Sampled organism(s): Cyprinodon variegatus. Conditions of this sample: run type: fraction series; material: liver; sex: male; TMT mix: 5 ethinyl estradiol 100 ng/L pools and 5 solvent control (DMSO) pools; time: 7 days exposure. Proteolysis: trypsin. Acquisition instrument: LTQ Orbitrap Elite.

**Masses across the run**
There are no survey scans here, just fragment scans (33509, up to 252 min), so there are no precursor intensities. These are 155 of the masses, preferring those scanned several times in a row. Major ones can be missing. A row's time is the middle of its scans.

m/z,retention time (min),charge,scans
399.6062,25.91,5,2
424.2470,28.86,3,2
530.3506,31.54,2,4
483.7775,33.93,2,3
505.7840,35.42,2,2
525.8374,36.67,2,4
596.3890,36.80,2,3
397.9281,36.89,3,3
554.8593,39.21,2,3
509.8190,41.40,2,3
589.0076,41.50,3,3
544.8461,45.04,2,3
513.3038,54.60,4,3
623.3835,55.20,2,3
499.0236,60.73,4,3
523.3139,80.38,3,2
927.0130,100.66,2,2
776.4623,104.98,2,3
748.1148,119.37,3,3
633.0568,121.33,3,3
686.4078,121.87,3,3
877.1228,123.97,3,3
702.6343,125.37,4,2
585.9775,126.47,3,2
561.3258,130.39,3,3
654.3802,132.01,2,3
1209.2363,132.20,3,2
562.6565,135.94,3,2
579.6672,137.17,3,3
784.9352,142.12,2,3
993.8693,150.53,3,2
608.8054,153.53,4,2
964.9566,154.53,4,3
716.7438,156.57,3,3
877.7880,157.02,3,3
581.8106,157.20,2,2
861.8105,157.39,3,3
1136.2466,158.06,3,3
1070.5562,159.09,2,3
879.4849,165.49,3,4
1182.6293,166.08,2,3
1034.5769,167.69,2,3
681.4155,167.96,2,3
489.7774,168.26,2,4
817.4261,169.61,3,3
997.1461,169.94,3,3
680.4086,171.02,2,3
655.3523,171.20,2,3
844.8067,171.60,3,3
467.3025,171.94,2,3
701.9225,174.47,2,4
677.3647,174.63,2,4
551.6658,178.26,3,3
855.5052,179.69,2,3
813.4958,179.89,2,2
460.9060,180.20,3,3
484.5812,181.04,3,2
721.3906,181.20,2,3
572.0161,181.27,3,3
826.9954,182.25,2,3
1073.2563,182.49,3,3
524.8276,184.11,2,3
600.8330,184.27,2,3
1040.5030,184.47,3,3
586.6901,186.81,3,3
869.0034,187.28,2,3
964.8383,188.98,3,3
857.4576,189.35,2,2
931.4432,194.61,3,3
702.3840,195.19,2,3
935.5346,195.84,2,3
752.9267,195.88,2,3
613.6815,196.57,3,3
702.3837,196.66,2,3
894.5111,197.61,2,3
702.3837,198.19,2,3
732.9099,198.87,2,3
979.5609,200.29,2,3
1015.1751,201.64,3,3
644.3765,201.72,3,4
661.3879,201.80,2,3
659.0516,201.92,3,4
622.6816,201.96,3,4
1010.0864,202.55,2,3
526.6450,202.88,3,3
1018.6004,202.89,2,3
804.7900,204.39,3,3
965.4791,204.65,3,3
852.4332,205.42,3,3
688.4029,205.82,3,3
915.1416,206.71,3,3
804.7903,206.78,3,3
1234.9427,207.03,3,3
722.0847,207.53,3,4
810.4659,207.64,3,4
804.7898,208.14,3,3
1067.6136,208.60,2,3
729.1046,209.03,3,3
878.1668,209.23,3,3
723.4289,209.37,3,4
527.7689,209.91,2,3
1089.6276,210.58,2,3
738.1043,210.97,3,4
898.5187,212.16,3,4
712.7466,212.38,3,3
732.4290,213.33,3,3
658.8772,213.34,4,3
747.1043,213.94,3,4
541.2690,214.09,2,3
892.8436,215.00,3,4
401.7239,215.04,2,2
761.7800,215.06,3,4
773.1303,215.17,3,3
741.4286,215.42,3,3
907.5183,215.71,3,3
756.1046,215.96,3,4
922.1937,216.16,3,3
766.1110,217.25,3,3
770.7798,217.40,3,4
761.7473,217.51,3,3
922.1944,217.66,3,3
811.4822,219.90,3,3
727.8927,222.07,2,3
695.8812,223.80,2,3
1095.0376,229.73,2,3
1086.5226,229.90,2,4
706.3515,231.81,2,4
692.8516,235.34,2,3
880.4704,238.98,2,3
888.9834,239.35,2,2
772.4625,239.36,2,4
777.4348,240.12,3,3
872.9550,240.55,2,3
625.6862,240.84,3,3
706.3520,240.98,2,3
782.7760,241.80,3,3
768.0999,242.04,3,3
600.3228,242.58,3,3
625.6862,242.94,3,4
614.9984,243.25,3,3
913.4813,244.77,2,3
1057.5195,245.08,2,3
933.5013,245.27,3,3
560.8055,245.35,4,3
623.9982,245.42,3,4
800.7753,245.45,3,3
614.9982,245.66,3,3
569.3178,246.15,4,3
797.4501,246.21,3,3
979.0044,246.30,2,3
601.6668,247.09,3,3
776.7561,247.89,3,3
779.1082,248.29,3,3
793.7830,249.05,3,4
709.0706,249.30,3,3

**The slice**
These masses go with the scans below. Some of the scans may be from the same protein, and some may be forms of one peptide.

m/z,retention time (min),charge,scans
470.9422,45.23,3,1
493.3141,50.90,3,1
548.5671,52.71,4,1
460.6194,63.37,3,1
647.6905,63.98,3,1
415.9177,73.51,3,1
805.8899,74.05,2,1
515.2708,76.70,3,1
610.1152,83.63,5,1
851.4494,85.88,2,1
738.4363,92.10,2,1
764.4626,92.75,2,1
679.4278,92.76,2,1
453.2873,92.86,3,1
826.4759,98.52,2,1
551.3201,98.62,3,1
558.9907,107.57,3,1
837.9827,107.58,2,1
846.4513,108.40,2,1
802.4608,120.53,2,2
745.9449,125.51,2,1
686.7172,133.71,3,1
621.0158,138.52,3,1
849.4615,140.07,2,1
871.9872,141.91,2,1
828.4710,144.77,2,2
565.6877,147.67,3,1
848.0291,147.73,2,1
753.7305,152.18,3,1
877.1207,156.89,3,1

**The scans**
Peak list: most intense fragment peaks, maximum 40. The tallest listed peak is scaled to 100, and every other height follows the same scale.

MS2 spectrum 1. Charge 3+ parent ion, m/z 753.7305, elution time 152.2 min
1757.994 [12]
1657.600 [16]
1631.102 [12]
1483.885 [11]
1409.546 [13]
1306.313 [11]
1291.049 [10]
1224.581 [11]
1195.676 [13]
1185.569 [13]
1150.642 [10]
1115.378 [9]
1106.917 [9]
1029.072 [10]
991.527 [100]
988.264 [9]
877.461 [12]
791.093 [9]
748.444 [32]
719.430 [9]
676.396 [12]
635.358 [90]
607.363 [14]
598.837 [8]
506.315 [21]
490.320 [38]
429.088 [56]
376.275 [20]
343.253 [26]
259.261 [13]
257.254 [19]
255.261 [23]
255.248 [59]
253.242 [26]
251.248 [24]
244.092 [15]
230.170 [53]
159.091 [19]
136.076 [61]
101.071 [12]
Assigned peaks: {"y_1": 376.275, "y_2": 490.320, "y_3": 676.396, "b_1": 343.253, "b_2": 506.315, "b_3": 635.358, "b_4": 748.444, "b_6": 991.527, "a_3": 607.363, "internal QD": 244.092, "immonium Q": 101.071, "immonium Y": 136.076, "immonium W": 159.091, "tag ion": 230.170}
Best candidate: (tmt)-IYEIQDVYENSWNK(tmt) (99%)
From: Eukaryotic translation initiation factor 3 subunit L (EIF3L, A0A3Q2C6V5)

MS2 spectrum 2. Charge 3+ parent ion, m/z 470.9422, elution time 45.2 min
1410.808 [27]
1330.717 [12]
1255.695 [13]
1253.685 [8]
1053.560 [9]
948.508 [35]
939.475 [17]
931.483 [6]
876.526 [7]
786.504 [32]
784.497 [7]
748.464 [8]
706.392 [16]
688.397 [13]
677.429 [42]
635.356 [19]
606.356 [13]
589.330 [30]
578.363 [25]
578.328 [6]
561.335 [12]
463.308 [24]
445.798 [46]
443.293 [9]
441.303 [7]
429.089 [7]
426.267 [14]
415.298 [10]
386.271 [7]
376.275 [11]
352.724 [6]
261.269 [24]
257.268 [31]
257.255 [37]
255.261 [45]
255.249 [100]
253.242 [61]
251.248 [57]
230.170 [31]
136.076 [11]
Assigned peaks: {"y_1": 376.275, "y_2": 463.308, "y_4": 635.356, "y_5": 706.392, "b_1": 386.271, "b_2": 443.293, "b_3": 606.356, "b_7": 948.508, "b_2-NH3": 426.267, "b_3-NH3": 589.330, "b_4-NH3": 688.397, "b_7-NH3": 931.483, "a_2": 415.298, "a_3": 578.363, "parent": 1410.808, "immonium Y": 136.076, "tag ion": 230.170}
Best candidate: (tmt)-RGYVAGDSK(tmt) (99%)
From: Elongation factor 1-alpha (A0A3Q2DBM8)

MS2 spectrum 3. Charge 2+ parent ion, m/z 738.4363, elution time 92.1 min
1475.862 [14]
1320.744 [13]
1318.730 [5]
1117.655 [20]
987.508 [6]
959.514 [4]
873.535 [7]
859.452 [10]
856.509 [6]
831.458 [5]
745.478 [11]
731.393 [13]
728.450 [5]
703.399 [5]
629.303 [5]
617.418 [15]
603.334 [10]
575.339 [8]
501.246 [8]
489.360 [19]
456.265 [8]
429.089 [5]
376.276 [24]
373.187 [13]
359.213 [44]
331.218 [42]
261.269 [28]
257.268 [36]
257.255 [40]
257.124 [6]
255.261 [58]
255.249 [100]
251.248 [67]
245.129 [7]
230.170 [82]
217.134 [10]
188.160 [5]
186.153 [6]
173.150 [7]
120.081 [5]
Assigned peaks: {"y_1": 376.276, "y_2": 489.360, "y_3": 617.418, "y_4": 745.478, "y_5": 873.535, "y_7": 1117.655, "b_1": 359.213, "b_2": 456.265, "b_3": 603.334, "b_4": 731.393, "b_5": 859.452, "b_6": 987.508, "y_4-NH3": 728.450, "y_5-NH3": 856.509, "a_1": 331.218, "a_3": 575.339, "a_4": 703.399, "a_5": 831.458, "a_6": 959.514, "parent": 1475.862, "internal PFQ": 373.187, "internal PFQQ": 501.246, "internal PFQQQ": 629.303, "immonium F": 120.081, "tag ion": 230.170}
Best candidate: (tmt)-EPFQQQLK(tmt) (99%)
From: Eukaryotic translation initiation factor 3 subunit L (EIF3L, A0A3Q2C6V5)

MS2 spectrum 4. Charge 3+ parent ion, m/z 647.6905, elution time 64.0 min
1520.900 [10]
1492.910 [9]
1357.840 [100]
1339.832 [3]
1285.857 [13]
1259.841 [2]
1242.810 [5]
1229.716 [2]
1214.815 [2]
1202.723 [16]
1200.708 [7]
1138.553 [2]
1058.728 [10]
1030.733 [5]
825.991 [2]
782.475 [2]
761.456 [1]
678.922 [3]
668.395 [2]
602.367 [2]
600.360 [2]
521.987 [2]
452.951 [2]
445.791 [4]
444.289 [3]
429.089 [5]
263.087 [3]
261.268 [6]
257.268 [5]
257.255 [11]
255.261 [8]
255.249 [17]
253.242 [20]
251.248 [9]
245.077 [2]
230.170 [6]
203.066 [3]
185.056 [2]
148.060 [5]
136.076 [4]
Assigned peaks: {"y_1": 148.060, "y_2": 263.087, "b_3": 1058.728, "b_5": 1242.810, "b_6": 1357.840, "b_7": 1520.900, "y_2-H2O": 245.077, "b_6-H2O": 1339.832, "a_3": 1030.733, "a_5": 1214.815, "a_7": 1492.910, "internal SD-H2O": 185.056, "internal SD": 203.066, "immonium Y": 136.076, "tag ion": 230.170}
Best candidate: (tmt)-K(tmt)K(tmt)NPSDYASDE (99%)
From: Cytochrome b-c1 complex subunit 8 (A0A3Q2ED52)

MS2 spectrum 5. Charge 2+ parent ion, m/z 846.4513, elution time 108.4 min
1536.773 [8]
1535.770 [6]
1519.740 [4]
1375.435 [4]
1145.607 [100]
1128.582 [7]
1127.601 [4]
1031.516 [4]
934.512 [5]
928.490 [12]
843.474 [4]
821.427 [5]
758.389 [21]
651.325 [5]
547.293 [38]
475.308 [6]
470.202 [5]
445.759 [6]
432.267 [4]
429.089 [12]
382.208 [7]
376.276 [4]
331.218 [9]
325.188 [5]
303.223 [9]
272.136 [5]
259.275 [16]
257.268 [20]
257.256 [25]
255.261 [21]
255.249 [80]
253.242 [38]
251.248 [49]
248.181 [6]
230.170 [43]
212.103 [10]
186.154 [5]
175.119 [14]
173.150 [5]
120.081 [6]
Assigned peaks: {"y_1": 175.119, "y_5": 651.325, "y_7": 821.427, "y_8": 934.512, "y_10": 1145.607, "b_1": 331.218, "b_2": 432.267, "b_3": 547.293, "b_5": 758.389, "b_7": 928.490, "y_2-NH3": 272.136, "y_10-H2O": 1127.601, "y_10-NH3": 1128.582, "a_1": 303.223, "internal PNI": 325.188, "internal PNIG": 382.208, "immonium F": 120.081, "tag ion": 230.170}
Best candidate: (tmt)-TTDPNIGIFSQNR (99%)
From: long-chain-fatty-acid--CoA ligase (A0A3Q2DGX9)

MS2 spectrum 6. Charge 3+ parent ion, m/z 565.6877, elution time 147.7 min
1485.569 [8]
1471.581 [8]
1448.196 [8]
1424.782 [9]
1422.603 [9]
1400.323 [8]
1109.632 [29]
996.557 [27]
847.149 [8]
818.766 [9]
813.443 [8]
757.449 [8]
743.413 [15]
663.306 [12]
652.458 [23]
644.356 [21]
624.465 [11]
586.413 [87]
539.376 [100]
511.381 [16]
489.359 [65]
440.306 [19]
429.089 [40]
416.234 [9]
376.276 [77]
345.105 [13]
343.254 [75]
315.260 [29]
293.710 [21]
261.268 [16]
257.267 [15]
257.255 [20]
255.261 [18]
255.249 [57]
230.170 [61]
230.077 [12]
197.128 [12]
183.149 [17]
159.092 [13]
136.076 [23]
Assigned peaks: {"y_1": 376.276, "y_2": 489.359, "y_3": 586.413, "y_3^2": 293.710, "b_1": 343.254, "b_2": 440.306, "b_3": 539.376, "b_4": 652.458, "b_7": 996.557, "b_8": 1109.632, "a_1": 315.260, "a_3": 511.381, "a_4": 624.465, "internal PV": 197.128, "internal ND": 230.077, "internal NDD": 345.105, "tag ion": 230.170}
Best candidate: (tmt)-IPVINDDLPLK(tmt) (99%)
From: a variant or close relative of Flavin-containing monooxygenase (A0A3Q2DPN1)

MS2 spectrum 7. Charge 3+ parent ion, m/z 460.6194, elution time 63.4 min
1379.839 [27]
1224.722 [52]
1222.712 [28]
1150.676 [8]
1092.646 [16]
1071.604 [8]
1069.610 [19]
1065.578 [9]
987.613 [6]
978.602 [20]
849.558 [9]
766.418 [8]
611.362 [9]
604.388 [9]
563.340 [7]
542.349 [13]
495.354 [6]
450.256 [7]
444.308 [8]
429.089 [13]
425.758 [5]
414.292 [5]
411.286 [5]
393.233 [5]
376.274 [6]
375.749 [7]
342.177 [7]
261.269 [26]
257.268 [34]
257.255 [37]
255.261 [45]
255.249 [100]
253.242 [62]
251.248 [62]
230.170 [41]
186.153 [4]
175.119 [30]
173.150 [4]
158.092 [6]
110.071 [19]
Assigned peaks: {"y_1": 175.119, "y_6": 987.613, "b_1": 393.233, "b_2^2": 375.749, "b_3": 849.558, "b_4": 978.602, "b_5": 1092.646, "y_1-NH3": 158.092, "parent": 1379.839, "tag ion": 230.170}
Best candidate: (tmt)-YK(tmt)VENIR (90%)
From: Ubiquitin carboxyl-terminal hydrolase (A0A3Q2D613)

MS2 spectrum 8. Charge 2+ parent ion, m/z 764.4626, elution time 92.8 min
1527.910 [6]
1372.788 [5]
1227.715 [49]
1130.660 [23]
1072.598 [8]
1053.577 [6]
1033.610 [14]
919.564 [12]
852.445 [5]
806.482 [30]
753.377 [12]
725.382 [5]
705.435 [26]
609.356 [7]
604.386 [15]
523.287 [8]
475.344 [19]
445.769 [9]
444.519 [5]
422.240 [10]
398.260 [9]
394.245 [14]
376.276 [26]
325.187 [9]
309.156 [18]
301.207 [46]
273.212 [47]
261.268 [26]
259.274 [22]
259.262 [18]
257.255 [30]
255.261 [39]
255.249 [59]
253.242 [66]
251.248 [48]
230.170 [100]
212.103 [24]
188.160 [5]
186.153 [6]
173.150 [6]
Assigned peaks: {"y_1": 376.276, "y_2": 475.344, "y_3": 604.386, "y_4": 705.435, "y_5": 806.482, "y_6": 919.564, "y_7": 1033.610, "y_8": 1130.660, "y_9": 1227.715, "b_1": 301.207, "b_2": 398.260, "b_4": 609.356, "b_8": 1053.577, "a_1": 273.212, "parent": 1527.910, "internal PPN": 309.156, "internal PNL": 325.187, "internal PPNL": 422.240, "internal PPNLT": 523.287, "tag ion": 230.170}
Best candidate: (tmt)-APPNLTTEVK(tmt) (99%)
From: Elongation factor 1-alpha (A0A3Q2DBM8)

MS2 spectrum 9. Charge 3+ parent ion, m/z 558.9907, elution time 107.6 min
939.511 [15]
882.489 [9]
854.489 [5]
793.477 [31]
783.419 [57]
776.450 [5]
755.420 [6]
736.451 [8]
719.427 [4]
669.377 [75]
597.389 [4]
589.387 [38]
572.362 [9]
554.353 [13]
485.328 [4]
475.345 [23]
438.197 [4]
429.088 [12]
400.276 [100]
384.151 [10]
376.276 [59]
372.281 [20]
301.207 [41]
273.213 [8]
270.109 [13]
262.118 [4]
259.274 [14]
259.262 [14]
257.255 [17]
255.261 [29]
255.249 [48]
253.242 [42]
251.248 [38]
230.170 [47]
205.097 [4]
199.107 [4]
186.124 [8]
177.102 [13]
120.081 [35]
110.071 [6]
Assigned peaks: {"y_1": 376.276, "y_2": 475.345, "y_3": 589.387, "y_4": 736.451, "y_5": 793.477, "b_1": 301.207, "b_2": 400.276, "b_4": 554.353, "b_5": 669.377, "b_6": 783.419, "b_7": 882.489, "b_8": 939.511, "y_3-NH3": 572.362, "y_4-NH3": 719.427, "y_5-NH3": 776.450, "a_1": 273.213, "a_2": 372.281, "a_6": 755.420, "a_7": 854.489, "internal GF-CO": 177.102, "internal GF": 205.097, "internal FN": 262.118, "internal PGD": 270.109, "internal PGDN": 384.151, "immonium F": 120.081, "tag ion": 230.170}
Best candidate: (tmt)-AVPGDNVGFNVK(tmt) (99%)
From: Elongation factor 1-alpha (A0A3Q2DBM8)

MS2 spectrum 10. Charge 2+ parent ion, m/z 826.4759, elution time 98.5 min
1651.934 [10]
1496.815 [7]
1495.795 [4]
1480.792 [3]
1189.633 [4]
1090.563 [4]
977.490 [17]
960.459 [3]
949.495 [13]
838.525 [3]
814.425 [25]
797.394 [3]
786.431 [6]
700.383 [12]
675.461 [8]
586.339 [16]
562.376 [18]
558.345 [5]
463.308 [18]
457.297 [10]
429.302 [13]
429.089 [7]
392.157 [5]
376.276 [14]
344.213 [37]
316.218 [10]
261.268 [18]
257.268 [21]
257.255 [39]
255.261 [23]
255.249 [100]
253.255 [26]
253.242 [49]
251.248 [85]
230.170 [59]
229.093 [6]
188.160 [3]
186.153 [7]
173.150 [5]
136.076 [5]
Assigned peaks: {"y_1": 376.276, "y_2": 463.308, "y_3": 562.376, "y_4": 675.461, "y_5": 838.525, "b_1": 344.213, "b_2": 457.297, "b_3": 586.339, "b_4": 700.383, "b_5": 814.425, "b_6": 977.490, "b_7": 1090.563, "b_8": 1189.633, "b_5-NH3": 797.394, "b_6-NH3": 960.459, "a_1": 316.218, "a_2": 429.302, "a_3": 558.345, "a_5": 786.431, "a_6": 949.495, "parent": 1651.934, "internal NNY": 392.157, "immonium Y": 136.076, "tag ion": 230.170}
Best candidate: (tmt)-NIENNYIVSK(tmt) (99%)
From: a variant or close relative of Flavin-containing monooxygenase (A0A3Q2DPN1)

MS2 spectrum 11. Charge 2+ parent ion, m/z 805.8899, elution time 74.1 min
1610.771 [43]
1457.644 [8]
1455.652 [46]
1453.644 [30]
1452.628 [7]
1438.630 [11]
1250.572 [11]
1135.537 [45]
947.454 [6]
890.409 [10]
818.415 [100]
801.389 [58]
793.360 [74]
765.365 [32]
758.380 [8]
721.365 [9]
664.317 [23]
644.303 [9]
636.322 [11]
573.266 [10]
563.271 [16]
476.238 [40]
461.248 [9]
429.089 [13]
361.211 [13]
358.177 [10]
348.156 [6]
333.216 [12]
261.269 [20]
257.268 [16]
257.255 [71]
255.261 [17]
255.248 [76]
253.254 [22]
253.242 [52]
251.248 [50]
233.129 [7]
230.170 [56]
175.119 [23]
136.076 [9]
Assigned peaks: {"y_1": 175.119, "y_4": 461.248, "y_6": 721.365, "y_7": 818.415, "y_8": 947.454, "y_10": 1135.537, "y_11": 1250.572, "b_1": 361.211, "b_2": 476.238, "b_3": 563.271, "b_4": 664.317, "b_5": 793.360, "b_6": 890.409, "y_7-NH3": 801.389, "a_1": 333.216, "a_4": 636.322, "a_5": 765.365, "parent": 1610.771, "internal PYS": 348.156, "internal PPY": 358.177, "internal PPYSQ": 573.266, "internal PPYSQA": 644.303, "immonium Y": 136.076, "tag ion": 230.170}
Best candidate: (tmt)-MDSTEPPYSQAR (99%)
From: Elongation factor 1-alpha (A0A3Q2DBM8)

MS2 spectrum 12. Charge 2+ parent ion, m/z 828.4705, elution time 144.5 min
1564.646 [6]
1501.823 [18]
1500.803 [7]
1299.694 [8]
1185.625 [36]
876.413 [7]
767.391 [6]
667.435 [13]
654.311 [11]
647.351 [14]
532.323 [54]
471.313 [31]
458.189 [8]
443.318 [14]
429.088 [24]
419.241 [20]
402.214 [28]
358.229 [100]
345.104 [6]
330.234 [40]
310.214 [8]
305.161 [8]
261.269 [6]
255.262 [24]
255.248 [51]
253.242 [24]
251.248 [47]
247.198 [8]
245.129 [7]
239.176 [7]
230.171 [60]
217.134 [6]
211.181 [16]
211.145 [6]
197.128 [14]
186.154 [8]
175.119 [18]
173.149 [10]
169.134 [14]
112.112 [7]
Assigned peaks: {"y_1": 175.119, "y_3": 419.241, "y_4": 532.323, "y_5": 647.351, "y_7": 876.413, "y_10": 1185.625, "b_1": 358.229, "b_2": 471.313, "b_4": 667.435, "y_2-NH3": 305.161, "y_3-NH3": 402.214, "a_1": 330.234, "a_2": 443.318, "internal PV-CO": 169.134, "internal PV": 197.128, "internal IP": 211.145, "internal PF-CO": 217.134, "internal PF": 245.129, "internal IPV": 310.214, "internal NDD": 345.104, "internal INDD": 458.189, "internal PVINDD": 654.311, "tag ion": 230.171}
Best candidate: (tmt)-QIPVINDDLPFR (99%)
From: Flavin-containing monooxygenase (A0A3Q2DPN1)

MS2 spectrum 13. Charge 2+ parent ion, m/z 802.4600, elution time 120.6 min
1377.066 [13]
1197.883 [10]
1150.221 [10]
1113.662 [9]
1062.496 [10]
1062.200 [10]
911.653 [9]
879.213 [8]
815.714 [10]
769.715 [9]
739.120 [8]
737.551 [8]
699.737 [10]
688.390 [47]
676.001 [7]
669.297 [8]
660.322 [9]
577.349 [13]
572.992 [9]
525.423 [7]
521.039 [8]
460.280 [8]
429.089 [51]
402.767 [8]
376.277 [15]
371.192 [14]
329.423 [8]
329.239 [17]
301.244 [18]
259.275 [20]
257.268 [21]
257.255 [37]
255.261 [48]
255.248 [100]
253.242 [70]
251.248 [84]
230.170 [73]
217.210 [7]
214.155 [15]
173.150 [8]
Assigned peaks: {"y_1": 376.277, "y_3": 577.349, "b_1": 329.239, "b_2": 460.280, "b_4": 688.390, "a_1": 301.244, "tag ion": 230.170}
Best candidate: (tmt)-VMLDLPENSK(tmt) (90%)
From: Riboflavin kinase (A0A3Q2C8S4)

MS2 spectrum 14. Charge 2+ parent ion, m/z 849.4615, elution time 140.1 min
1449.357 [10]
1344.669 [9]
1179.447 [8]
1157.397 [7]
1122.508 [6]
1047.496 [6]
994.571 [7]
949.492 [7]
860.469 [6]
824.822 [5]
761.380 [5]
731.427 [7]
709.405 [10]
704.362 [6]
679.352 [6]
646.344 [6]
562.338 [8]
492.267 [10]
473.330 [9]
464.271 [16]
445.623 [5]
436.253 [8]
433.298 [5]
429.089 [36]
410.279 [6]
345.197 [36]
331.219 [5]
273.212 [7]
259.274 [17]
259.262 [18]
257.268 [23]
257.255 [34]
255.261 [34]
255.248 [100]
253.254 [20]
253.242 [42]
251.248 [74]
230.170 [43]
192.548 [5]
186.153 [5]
Assigned peaks: {"y_2": 433.298, "y_3": 562.338, "y_4": 709.405, "b_1": 345.197, "b_2": 492.267, "b_4": 646.344, "a_2": 464.271, "tag ion": 230.170}
Best candidate: (tmt)-DFPGIETFEGK(tmt) (90%)
From: Flavin-containing monooxygenase (A0A3Q2DPN1)

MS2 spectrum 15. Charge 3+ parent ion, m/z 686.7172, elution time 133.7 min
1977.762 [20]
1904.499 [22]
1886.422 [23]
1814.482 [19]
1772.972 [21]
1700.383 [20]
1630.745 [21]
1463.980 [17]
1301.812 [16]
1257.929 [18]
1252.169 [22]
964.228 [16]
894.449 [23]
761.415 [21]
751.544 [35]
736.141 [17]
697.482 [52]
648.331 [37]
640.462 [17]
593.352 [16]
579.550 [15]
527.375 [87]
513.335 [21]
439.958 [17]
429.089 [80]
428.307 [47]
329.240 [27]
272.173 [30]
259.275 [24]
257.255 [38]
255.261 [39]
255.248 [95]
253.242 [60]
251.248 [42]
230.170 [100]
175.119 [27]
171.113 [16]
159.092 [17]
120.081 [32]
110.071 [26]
Assigned peaks: {"y_1": 175.119, "y_6": 648.331, "y_7": 761.415, "b_1": 329.240, "b_2": 428.307, "b_3": 527.375, "b_4": 640.462, "b_5": 697.482, "tag ion": 230.170}
Best candidate: (tmt)-VVVIGIGNSGGDIAVESSR (90%)
From: Flavin-containing monooxygenase (A0A3Q2DPN1)

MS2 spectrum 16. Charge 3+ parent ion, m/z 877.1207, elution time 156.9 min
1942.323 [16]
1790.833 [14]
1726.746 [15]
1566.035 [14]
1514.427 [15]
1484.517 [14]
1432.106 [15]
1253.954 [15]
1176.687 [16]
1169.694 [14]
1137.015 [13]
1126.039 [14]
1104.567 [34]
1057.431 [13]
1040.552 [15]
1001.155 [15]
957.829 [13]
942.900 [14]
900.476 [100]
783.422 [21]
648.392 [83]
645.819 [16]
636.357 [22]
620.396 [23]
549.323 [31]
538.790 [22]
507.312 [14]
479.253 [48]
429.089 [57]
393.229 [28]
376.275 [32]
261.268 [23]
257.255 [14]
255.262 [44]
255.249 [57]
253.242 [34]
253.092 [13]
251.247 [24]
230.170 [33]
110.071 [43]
Assigned peaks: {"y_1": 376.275, "y_2": 507.312, "y_3": 636.357, "y_4": 783.422, "b_3": 549.323, "b_4": 648.392, "b_5^2": 393.229, "b_6": 900.476, "b_7^2": 479.253, "b_8": 1104.567, "b_10^2": 645.819, "a_4": 620.396, "internal HD": 253.092, "immonium H": 110.071, "tag ion": 230.170}
Best candidate: (tmt)-VYGVHDGFEGLAN(deam)GSIFEMK(tmt) (85%)
From: ATP-dependent 6-phosphofructokinase (A0A3Q2GNP6)

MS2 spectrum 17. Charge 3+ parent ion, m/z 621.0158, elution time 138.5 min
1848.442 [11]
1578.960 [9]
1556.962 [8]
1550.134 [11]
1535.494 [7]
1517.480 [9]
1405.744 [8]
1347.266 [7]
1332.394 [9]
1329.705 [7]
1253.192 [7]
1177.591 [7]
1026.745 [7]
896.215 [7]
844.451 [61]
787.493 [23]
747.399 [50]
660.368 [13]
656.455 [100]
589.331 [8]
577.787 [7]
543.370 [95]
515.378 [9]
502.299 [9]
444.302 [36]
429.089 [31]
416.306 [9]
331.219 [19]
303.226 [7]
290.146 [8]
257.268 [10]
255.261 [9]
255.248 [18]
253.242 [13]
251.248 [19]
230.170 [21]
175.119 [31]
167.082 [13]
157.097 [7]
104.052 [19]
Assigned peaks: {"y_1": 175.119, "y_2": 290.146, "y_4": 502.299, "y_5": 589.331, "y_6": 660.368, "y_7": 747.399, "y_8": 844.451, "b_1": 331.219, "b_2": 444.302, "b_3": 543.370, "b_4": 656.455, "b_5": 787.493, "a_1": 303.226, "a_2": 416.306, "a_3": 515.378, "immonium M": 104.052, "tag ion": 230.170}
Best candidate: (tmt)-TIVLMETPSASLVDR (99%)
From: long-chain-fatty-acid--CoA ligase (A0A3Q2DGX9)

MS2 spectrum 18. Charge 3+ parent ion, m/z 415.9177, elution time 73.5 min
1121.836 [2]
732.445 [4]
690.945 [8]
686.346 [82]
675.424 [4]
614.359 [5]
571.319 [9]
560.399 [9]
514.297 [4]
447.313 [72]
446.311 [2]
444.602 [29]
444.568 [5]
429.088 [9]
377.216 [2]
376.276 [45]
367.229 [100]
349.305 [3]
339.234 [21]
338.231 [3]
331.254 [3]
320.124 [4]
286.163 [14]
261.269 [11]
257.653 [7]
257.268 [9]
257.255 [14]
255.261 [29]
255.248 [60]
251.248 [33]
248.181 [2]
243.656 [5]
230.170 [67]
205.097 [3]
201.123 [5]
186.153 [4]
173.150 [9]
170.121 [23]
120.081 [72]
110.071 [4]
Assigned peaks: {"y_1": 376.276, "y_2": 447.313, "y_3": 560.399, "y_4": 675.424, "y_5": 732.445, "b_1": 367.229, "b_2": 514.297, "b_2^2": 257.653, "b_3": 571.319, "b_3^2": 286.163, "b_4": 686.346, "a_1": 339.234, "internal FG": 205.097, "internal FGD": 320.124, "immonium H": 110.071, "immonium F": 120.081, "tag ion": 230.170}
Best candidate: (tmt)-HFGDLAK(tmt) (99%)
From: Cytochrome b-c1 complex subunit 8 (A0A3Q2ED52)

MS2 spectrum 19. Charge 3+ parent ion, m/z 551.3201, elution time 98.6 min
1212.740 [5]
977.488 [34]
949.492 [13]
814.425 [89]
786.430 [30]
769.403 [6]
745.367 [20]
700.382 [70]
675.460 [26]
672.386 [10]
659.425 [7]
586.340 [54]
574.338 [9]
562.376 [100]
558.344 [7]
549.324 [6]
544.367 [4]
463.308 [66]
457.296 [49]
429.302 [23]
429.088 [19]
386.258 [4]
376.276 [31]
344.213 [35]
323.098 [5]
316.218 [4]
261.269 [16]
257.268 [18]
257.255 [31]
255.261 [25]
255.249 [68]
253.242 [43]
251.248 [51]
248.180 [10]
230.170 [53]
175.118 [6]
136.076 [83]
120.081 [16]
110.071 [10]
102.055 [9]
The same neutral mass as scan 10, at another charge and at about the same time. Recurring here: that scan's b_3, b_4, b_5, b_6, y_1, y_2, y_3 and y_4.
Assigned peaks: {"y_1": 376.276, "y_2": 463.308, "y_3": 562.376, "y_4": 675.460, "b_1": 344.213, "b_2": 457.296, "b_3": 586.340, "b_4": 700.382, "b_5": 814.425, "b_6": 977.488, "y_3-H2O": 544.367, "a_1": 316.218, "a_2": 429.302, "a_3": 558.344, "a_4": 672.386, "a_5": 786.430, "a_6": 949.492, "immonium E": 102.055, "immonium Y": 136.076, "tag ion": 230.170}
Best candidate: (tmt)-NIENNYIVSK(tmt) (99%)
From: a variant or close relative of Flavin-containing monooxygenase (A0A3Q2DPN1)

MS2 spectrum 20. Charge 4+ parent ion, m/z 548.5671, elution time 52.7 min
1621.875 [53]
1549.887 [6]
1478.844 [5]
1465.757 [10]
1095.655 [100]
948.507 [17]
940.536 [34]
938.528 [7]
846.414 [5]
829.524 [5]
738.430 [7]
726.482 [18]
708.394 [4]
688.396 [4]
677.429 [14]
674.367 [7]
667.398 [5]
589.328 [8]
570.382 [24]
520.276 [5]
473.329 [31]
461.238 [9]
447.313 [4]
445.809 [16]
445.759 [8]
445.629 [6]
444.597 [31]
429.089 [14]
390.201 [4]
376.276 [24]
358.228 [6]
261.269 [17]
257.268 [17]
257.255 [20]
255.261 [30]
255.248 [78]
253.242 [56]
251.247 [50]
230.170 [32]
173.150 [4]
Assigned peaks: {"y_1": 376.276, "y_2": 473.329, "y_3": 570.382, "y_9^2": 708.394, "b_7": 948.507, "b_11": 1621.875, "y_4-H2O": 667.398, "b_3-NH3": 589.328, "b_4-NH3": 688.396, "internal DSK(tmt)N": 674.367, "tag ion": 230.170}
Best candidate: (tmt)-RGYVAGDSK(tmt)NDPPK(tmt) (90%)
From: Elongation factor 1-alpha (A0A3Q2DBM8)

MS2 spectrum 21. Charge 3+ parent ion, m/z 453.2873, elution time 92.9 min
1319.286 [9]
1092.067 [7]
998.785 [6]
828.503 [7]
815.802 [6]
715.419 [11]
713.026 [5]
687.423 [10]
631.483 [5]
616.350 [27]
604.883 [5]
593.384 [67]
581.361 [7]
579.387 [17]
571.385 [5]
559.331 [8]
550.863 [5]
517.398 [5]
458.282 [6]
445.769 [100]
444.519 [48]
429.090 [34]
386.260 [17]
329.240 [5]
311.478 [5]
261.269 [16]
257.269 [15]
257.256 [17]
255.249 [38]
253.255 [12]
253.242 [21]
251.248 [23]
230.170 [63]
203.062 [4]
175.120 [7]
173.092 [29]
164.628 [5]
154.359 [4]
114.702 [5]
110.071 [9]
Assigned peaks: {"y_2": 173.092, "b_1": 329.240, "b_2": 458.282, "b_3": 559.331, "b_4": 616.350, "b_5": 715.419, "b_6": 828.503, "b_7^2": 593.384, "a_5": 687.423, "tag ion": 230.170}
Best candidate: (tmt)-VETGVLK(tmt)PG (99%)
From: Elongation factor 1-alpha (A0A3Q2DBM8)

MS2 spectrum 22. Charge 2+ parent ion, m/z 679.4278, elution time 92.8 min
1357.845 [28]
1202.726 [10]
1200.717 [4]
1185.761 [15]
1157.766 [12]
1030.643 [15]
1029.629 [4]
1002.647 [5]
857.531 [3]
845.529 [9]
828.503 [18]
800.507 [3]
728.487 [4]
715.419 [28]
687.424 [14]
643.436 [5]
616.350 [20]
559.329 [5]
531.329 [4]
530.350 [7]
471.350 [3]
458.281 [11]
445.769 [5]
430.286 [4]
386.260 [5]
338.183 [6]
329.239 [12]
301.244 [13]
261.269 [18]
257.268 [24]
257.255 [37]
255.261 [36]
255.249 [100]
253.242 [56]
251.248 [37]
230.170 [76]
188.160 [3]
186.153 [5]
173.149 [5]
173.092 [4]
Same neutral mass as scan 21, in a different charge state and at about the same time. The peaks in common include that scan's b_1, b_2, b_3, b_4, b_5, b_6 and y_2.
Assigned peaks: {"y_2": 173.092, "y_3": 530.350, "y_4": 643.436, "b_1": 329.239, "b_2": 458.281, "b_3": 559.329, "b_4": 616.350, "b_5": 715.419, "b_6": 828.503, "b_7": 1185.761, "a_1": 301.244, "a_2": 430.286, "a_3": 531.329, "a_5": 687.424, "a_6": 800.507, "a_7": 1157.766, "parent": 1357.845, "tag ion": 230.170}
Best candidate: (tmt)-VETGVLK(tmt)PG (99%)
From: Elongation factor 1-alpha (A0A3Q2DBM8)

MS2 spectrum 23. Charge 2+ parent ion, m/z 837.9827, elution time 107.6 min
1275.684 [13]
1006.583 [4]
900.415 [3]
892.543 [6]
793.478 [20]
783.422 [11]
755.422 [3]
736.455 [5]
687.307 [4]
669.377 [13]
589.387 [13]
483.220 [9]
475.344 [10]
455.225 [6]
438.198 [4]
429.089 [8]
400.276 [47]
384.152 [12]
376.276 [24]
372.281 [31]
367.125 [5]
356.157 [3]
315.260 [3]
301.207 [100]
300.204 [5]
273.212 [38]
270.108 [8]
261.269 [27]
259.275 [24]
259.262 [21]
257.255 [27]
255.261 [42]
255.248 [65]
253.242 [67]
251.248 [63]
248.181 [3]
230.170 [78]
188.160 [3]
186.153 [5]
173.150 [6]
The same neutral mass as scan 9, in a different charge state and at about the same time. Recurring here: that scan's b_2, b_5, b_6, y_1, y_2, y_3, y_4 and y_5.
Assigned peaks: {"y_1": 376.276, "y_2": 475.344, "y_3": 589.387, "y_4": 736.455, "y_5": 793.478, "y_6": 892.543, "y_7": 1006.583, "y_10": 1275.684, "b_1": 301.207, "b_2": 400.276, "b_5": 669.377, "b_6": 783.422, "a_1": 273.212, "a_2": 372.281, "a_6": 755.422, "internal PGD": 270.108, "internal PGDN": 384.152, "internal PGDNV": 483.220, "tag ion": 230.170}
Best candidate: (tmt)-AVPGDNVGFNVK(tmt) (99%)
From: Elongation factor 1-alpha (A0A3Q2DBM8)

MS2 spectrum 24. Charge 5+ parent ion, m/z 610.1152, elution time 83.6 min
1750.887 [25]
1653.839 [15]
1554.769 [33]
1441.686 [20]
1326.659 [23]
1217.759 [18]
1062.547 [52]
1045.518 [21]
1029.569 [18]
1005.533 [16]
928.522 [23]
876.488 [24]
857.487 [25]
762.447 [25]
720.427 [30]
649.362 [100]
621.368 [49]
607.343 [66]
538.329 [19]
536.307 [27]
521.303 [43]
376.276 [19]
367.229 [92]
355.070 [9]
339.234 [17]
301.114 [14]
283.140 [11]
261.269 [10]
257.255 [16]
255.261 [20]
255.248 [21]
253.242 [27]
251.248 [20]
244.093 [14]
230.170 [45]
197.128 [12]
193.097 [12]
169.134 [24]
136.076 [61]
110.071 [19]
Assigned peaks: {"y_1": 376.276, "y_2": 536.307, "y_3": 607.343, "y_4": 720.427, "y_5": 857.487, "y_6": 928.522, "y_7": 1029.569, "y_9": 1326.659, "y_10": 1441.686, "y_11": 1554.769, "y_12": 1653.839, "y_13": 1750.887, "b_1": 367.229, "b_3": 521.303, "b_4": 649.362, "b_5": 762.447, "b_6": 876.488, "b_7": 1005.533, "b_8": 1062.547, "b_8-NH3": 1045.518, "a_1": 339.234, "a_4": 621.368, "internal PV-CO": 169.134, "internal PV": 197.128, "internal NE": 244.093, "internal PGQ": 283.140, "internal NEG": 301.114, "immonium H": 110.071, "immonium Y": 136.076, "tag ion": 230.170}
Best candidate: (tmt)-HPGQINEGYAPVLDC(cam)HTAHIAC(cam)K(tmt) (99%)
From: Elongation factor 1-alpha (A0A3Q2DBM8)

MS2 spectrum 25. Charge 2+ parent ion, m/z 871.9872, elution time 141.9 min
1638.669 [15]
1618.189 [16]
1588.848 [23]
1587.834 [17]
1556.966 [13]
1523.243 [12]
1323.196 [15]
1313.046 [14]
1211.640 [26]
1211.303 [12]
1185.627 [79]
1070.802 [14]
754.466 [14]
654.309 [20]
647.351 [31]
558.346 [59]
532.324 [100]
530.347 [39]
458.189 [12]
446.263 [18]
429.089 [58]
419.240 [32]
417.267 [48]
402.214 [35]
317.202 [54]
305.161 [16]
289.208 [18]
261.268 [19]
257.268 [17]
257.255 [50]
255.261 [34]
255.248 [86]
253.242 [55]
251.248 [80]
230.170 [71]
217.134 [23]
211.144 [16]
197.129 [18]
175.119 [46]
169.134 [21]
Relative to scan 12, the neutral mass is about 87.03 Da heavier. Recurring here: that scan's y_1, y_3, y_4, y_5 and y_10. Shifted by that mass: scan 12's b_2 to 558.346 (b_3 here), b_4 to 754.466 (b_5 here).
Assigned peaks: {"y_1": 175.119, "y_3": 419.240, "y_4": 532.324, "y_5": 647.351, "y_10": 1185.627, "b_1": 317.202, "b_3": 558.346, "b_5": 754.466, "b_9": 1211.640, "y_2-NH3": 305.161, "y_3-NH3": 402.214, "a_1": 289.208, "a_2": 417.267, "a_3": 530.347, "internal PV-CO": 169.134, "internal PV": 197.129, "internal IP": 211.144, "internal INDD": 458.189, "internal PVINDD": 654.309, "tag ion": 230.170}
Best candidate: (tmt)-SQIPVINDDLPFR (99%)
From: Flavin-containing monooxygenase (A0A3Q2DPN1)

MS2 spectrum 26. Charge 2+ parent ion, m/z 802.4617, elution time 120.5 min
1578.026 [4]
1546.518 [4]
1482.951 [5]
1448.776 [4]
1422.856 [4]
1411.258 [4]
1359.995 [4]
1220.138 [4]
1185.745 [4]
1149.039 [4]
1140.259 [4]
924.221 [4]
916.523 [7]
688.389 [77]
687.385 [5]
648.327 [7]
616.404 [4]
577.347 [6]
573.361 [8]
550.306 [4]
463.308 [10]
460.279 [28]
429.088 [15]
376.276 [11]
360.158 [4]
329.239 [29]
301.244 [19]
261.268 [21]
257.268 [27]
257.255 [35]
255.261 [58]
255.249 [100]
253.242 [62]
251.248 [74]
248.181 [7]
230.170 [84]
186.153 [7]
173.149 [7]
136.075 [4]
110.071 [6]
Same precursor as scan 13 and at about the same time. Recurring here: that scan's b_1, b_2, b_4, y_1 and y_3.
Assigned peaks: {"y_1": 376.276, "y_2": 463.308, "y_3": 577.347, "y_6": 916.523, "b_1": 329.239, "b_2": 460.279, "b_3": 573.361, "b_4": 688.389, "a_1": 301.244, "internal MLD": 360.158, "tag ion": 230.170}
Best candidate: (tmt)-VMLDLPENSK(tmt) (99%)
From: Riboflavin kinase (A0A3Q2C8S4)

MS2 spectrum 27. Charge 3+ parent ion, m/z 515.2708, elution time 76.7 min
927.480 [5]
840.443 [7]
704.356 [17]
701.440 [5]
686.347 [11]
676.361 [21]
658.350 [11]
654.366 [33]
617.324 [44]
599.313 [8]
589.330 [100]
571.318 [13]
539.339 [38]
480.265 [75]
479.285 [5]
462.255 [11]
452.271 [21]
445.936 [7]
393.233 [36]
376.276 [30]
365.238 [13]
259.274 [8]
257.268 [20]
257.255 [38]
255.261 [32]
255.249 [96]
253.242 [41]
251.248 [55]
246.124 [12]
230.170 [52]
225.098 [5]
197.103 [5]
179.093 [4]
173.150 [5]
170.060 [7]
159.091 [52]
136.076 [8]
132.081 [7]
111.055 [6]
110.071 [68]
Assigned peaks: {"y_1": 376.276, "y_2": 539.339, "y_3": 654.366, "y_4": 840.443, "y_5": 927.480, "b_1": 393.233, "b_2": 480.265, "b_3": 617.324, "b_4": 704.356, "b_2-H2O": 462.255, "b_3-H2O": 599.313, "b_4-H2O": 686.347, "a_1": 365.238, "a_2": 452.271, "a_3": 589.330, "a_4": 676.361, "internal SH-CO": 197.103, "internal SH": 225.098, "immonium H": 110.071, "immonium Y": 136.076, "immonium W": 159.091, "tag ion": 230.170}
Best candidate: (tmt)-YSHSWDYK(tmt) (99%)
From: Flavin-containing monooxygenase (A0A3Q2DPN1)

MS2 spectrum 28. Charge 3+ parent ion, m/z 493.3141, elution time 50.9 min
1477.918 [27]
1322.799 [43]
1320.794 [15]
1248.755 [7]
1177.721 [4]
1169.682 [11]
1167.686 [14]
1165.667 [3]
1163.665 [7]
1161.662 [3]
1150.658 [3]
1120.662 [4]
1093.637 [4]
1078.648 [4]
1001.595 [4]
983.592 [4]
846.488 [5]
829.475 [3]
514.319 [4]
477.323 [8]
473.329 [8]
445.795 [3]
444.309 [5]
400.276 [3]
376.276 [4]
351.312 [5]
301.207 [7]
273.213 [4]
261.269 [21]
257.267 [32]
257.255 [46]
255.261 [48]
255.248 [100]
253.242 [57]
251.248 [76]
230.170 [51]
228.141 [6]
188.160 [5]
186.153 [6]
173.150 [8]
Assigned peaks: {"y_1": 376.276, "y_2": 477.323, "y_5": 1078.648, "y_6": 1177.721, "b_1": 301.207, "b_2": 400.276, "b_5": 1001.595, "b_5-H2O": 983.592, "a_1": 273.213, "parent": 1477.918, "tag ion": 230.170}
Best candidate: (tmt)-AVEK(tmt)DTK(tmt) (90%)
From: Flavin-containing monooxygenase (A0A3Q2DPN1)

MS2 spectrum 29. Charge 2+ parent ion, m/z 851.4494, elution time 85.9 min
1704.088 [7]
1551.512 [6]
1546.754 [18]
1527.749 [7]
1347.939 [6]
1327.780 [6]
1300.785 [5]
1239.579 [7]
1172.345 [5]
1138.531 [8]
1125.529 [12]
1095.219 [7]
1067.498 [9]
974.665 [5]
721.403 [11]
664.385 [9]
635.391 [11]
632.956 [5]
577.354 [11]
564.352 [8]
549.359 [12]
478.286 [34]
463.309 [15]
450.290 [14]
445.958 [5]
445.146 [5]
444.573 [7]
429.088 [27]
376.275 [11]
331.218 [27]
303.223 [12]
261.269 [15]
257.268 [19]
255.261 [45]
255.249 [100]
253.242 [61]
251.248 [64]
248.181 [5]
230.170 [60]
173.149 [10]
Assigned peaks: {"y_1": 376.275, "y_2": 463.309, "y_3": 564.352, "y_4": 635.391, "y_9": 1125.529, "b_1": 331.218, "b_2": 478.286, "b_3": 577.354, "b_4": 664.385, "b_5": 721.403, "b_8": 1067.498, "b_9": 1138.531, "b_10": 1239.579, "a_1": 303.223, "a_2": 450.290, "a_3": 549.359, "tag ion": 230.170}
Best candidate: (tmt)-TFVSGAC(cam)DATSK(tmt) (99%)
From: Guanine nucleotide binding protein (G protein), beta polypeptide 4b (A0A3Q2DW21)

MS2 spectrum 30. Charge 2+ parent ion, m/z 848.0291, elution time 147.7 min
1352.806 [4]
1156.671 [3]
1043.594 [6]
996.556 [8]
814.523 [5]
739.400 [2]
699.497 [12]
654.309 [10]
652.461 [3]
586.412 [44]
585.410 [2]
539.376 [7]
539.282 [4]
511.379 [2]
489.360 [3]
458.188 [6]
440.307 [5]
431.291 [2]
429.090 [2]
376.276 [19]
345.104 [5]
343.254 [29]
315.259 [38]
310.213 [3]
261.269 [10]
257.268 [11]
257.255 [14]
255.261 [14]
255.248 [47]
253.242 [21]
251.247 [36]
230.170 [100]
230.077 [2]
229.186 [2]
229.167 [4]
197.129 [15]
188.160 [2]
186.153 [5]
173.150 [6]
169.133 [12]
The same neutral mass as scan 6, at another charge and at about the same time. Shared peaks include that scan's b_1, b_2, b_3, b_4, b_7, y_1, y_2 and y_3.
Assigned peaks: {"y_1": 376.276, "y_2": 489.360, "y_3": 586.412, "y_4": 699.497, "y_5": 814.523, "y_7": 1043.594, "y_8": 1156.671, "y_10": 1352.806, "b_1": 343.254, "b_2": 440.307, "b_3": 539.376, "b_4": 652.461, "b_7": 996.556, "a_1": 315.259, "a_3": 511.379, "internal PVI": 310.213, "internal NDD": 345.104, "internal INDD": 458.188, "internal PVIND": 539.282, "internal PVINDD": 654.309, "tag ion": 230.170}
Best candidate: (tmt)-IPVINDDLPLK(tmt) (99%)
From: a variant or close relative of Flavin-containing monooxygenase (A0A3Q2DPN1)

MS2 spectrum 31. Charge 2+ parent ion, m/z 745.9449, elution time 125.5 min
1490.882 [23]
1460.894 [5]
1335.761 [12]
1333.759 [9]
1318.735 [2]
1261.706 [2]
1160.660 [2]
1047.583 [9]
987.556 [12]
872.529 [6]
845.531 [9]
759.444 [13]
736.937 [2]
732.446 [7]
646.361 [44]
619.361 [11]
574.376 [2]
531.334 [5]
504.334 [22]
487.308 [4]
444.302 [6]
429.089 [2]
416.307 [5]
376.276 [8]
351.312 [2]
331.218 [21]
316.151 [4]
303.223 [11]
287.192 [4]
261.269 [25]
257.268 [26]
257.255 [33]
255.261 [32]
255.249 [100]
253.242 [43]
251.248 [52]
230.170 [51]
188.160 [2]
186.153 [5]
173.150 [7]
Assigned peaks: {"y_1": 376.276, "y_2": 504.334, "y_3": 619.361, "y_4": 732.446, "y_5": 845.531, "y_7": 1047.583, "b_1": 331.218, "b_2": 444.302, "b_3": 531.334, "b_4": 646.361, "b_5": 759.444, "b_6": 872.529, "b_7": 987.556, "y_2-NH3": 487.308, "a_1": 303.223, "a_2": 416.307, "parent-H2O^2": 736.937, "parent": 1490.882, "internal ISD": 316.151, "tag ion": 230.170}
Best candidate: (tmt)-TISDLIDQK(tmt) (99%)
From: Eukaryotic translation initiation factor 3 subunit L (EIF3L, A0A3Q2C6V5)

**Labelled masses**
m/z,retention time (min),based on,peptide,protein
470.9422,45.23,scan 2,(tmt)-RGYVAGDSK(tmt),Elongation factor 1-alpha (A0A3Q2DBM8)
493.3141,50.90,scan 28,(tmt)-AVEK(tmt)DTK(tmt),Flavin-containing monooxygenase (A0A3Q2DPN1)
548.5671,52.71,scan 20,(tmt)-RGYVAGDSK(tmt)NDPPK(tmt),Elongation factor 1-alpha (A0A3Q2DBM8)
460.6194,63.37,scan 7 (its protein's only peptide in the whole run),(tmt)-YK(tmt)VENIR,Ubiquitin carboxyl-terminal hydrolase (A0A3Q2D613) (rests on one peptide)
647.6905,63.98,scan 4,(tmt)-K(tmt)K(tmt)NPSDYASDE,Cytochrome b-c1 complex subunit 8 (A0A3Q2ED52)
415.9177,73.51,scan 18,(tmt)-HFGDLAK(tmt),Cytochrome b-c1 complex subunit 8 (A0A3Q2ED52)
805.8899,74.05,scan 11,(tmt)-MDSTEPPYSQAR,Elongation factor 1-alpha (A0A3Q2DBM8)
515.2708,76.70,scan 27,(tmt)-YSHSWDYK(tmt),Flavin-containing monooxygenase (A0A3Q2DPN1)
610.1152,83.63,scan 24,(tmt)-HPGQINEGYAPVLDC(cam)HTAHIAC(cam)K(tmt),Elongation factor 1-alpha (A0A3Q2DBM8)
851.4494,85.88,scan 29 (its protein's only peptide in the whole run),(tmt)-TFVSGAC(cam)DATSK(tmt),"Guanine nucleotide binding protein (G protein), beta polypeptide 4b (A0A3Q2DW21) (rests on one peptide)"
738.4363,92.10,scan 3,(tmt)-EPFQQQLK(tmt),EIF3L
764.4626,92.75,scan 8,(tmt)-APPNLTTEVK(tmt),Elongation factor 1-alpha (A0A3Q2DBM8)
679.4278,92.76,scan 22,(tmt)-VETGVLK(tmt)PG,Elongation factor 1-alpha (A0A3Q2DBM8)
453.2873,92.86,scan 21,(tmt)-VETGVLK(tmt)PG,Elongation factor 1-alpha (A0A3Q2DBM8)
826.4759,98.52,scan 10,(tmt)-NIENNYIVSK(tmt),a variant or close relative of Flavin-containing monooxygenase (A0A3Q2DPN1)
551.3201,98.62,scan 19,(tmt)-NIENNYIVSK(tmt),a variant or close relative of Flavin-containing monooxygenase (A0A3Q2DPN1)
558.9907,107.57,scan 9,(tmt)-AVPGDNVGFNVK(tmt),Elongation factor 1-alpha (A0A3Q2DBM8)
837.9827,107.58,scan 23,(tmt)-AVPGDNVGFNVK(tmt),Elongation factor 1-alpha (A0A3Q2DBM8)
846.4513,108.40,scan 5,(tmt)-TTDPNIGIFSQNR,long-chain-fatty-acid--CoA ligase (A0A3Q2DGX9)
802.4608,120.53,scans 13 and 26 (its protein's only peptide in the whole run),(tmt)-VMLDLPENSK(tmt),Riboflavin kinase (A0A3Q2C8S4) (rests on one peptide)
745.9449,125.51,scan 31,(tmt)-TISDLIDQK(tmt),EIF3L
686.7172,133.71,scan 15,(tmt)-VVVIGIGNSGGDIAVESSR,Flavin-containing monooxygenase (A0A3Q2DPN1)
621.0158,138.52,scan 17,(tmt)-TIVLMETPSASLVDR,long-chain-fatty-acid--CoA ligase (A0A3Q2DGX9)
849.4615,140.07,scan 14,(tmt)-DFPGIETFEGK(tmt),Flavin-containing monooxygenase (A0A3Q2DPN1)
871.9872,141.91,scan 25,(tmt)-SQIPVINDDLPFR,Flavin-containing monooxygenase (A0A3Q2DPN1)
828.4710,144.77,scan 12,(tmt)-QIPVINDDLPFR,Flavin-containing monooxygenase (A0A3Q2DPN1)
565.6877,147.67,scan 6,(tmt)-IPVINDDLPLK(tmt),a variant or close relative of Flavin-containing monooxygenase (A0A3Q2DPN1)
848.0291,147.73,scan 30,(tmt)-IPVINDDLPLK(tmt),a variant or close relative of Flavin-containing monooxygenase (A0A3Q2DPN1)
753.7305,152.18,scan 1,(tmt)-IYEIQDVYENSWNK(tmt),EIF3L
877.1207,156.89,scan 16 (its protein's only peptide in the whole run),(tmt)-VYGVHDGFEGLAN(deam)GSIFEMK(tmt),ATP-dependent 6-phosphofructokinase (A0A3Q2GNP6) (rests on one peptide)

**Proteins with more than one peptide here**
- Scans 1, 3 and 31: 3 peptides of Eukaryotic translation initiation factor 3 subunit L (EIF3L, A0A3Q2C6V5). These scans cover residues 57-65, 83-96 and 433-440 of its 570 residues.
- Scans 2, 8, 9, 11, 20, 21, 22, 23 and 24: 7 peptides of Elongation factor 1-alpha (A0A3Q2DBM8). These scans cover residues 155-166, 267-275, 281-290, 302-313, 322-335 and 349-371 of its 494 residues.
- Scans 4 and 18: 2 peptides of Cytochrome b-c1 complex subunit 8 (A0A3Q2ED52). These scans cover residues 4-10 and 72-82 of its 82 residues.
- Scans 5 and 17: 2 peptides of long-chain-fatty-acid--CoA ligase (A0A3Q2DGX9). These scans cover residues 114-126 and 191-205 of its 399 residues.
- Scans 6, 10, 12, 14, 15, 19, 25, 27, 28 and 30: 8 peptides of Flavin-containing monooxygenase (A0A3Q2DPN1) or of its close relatives.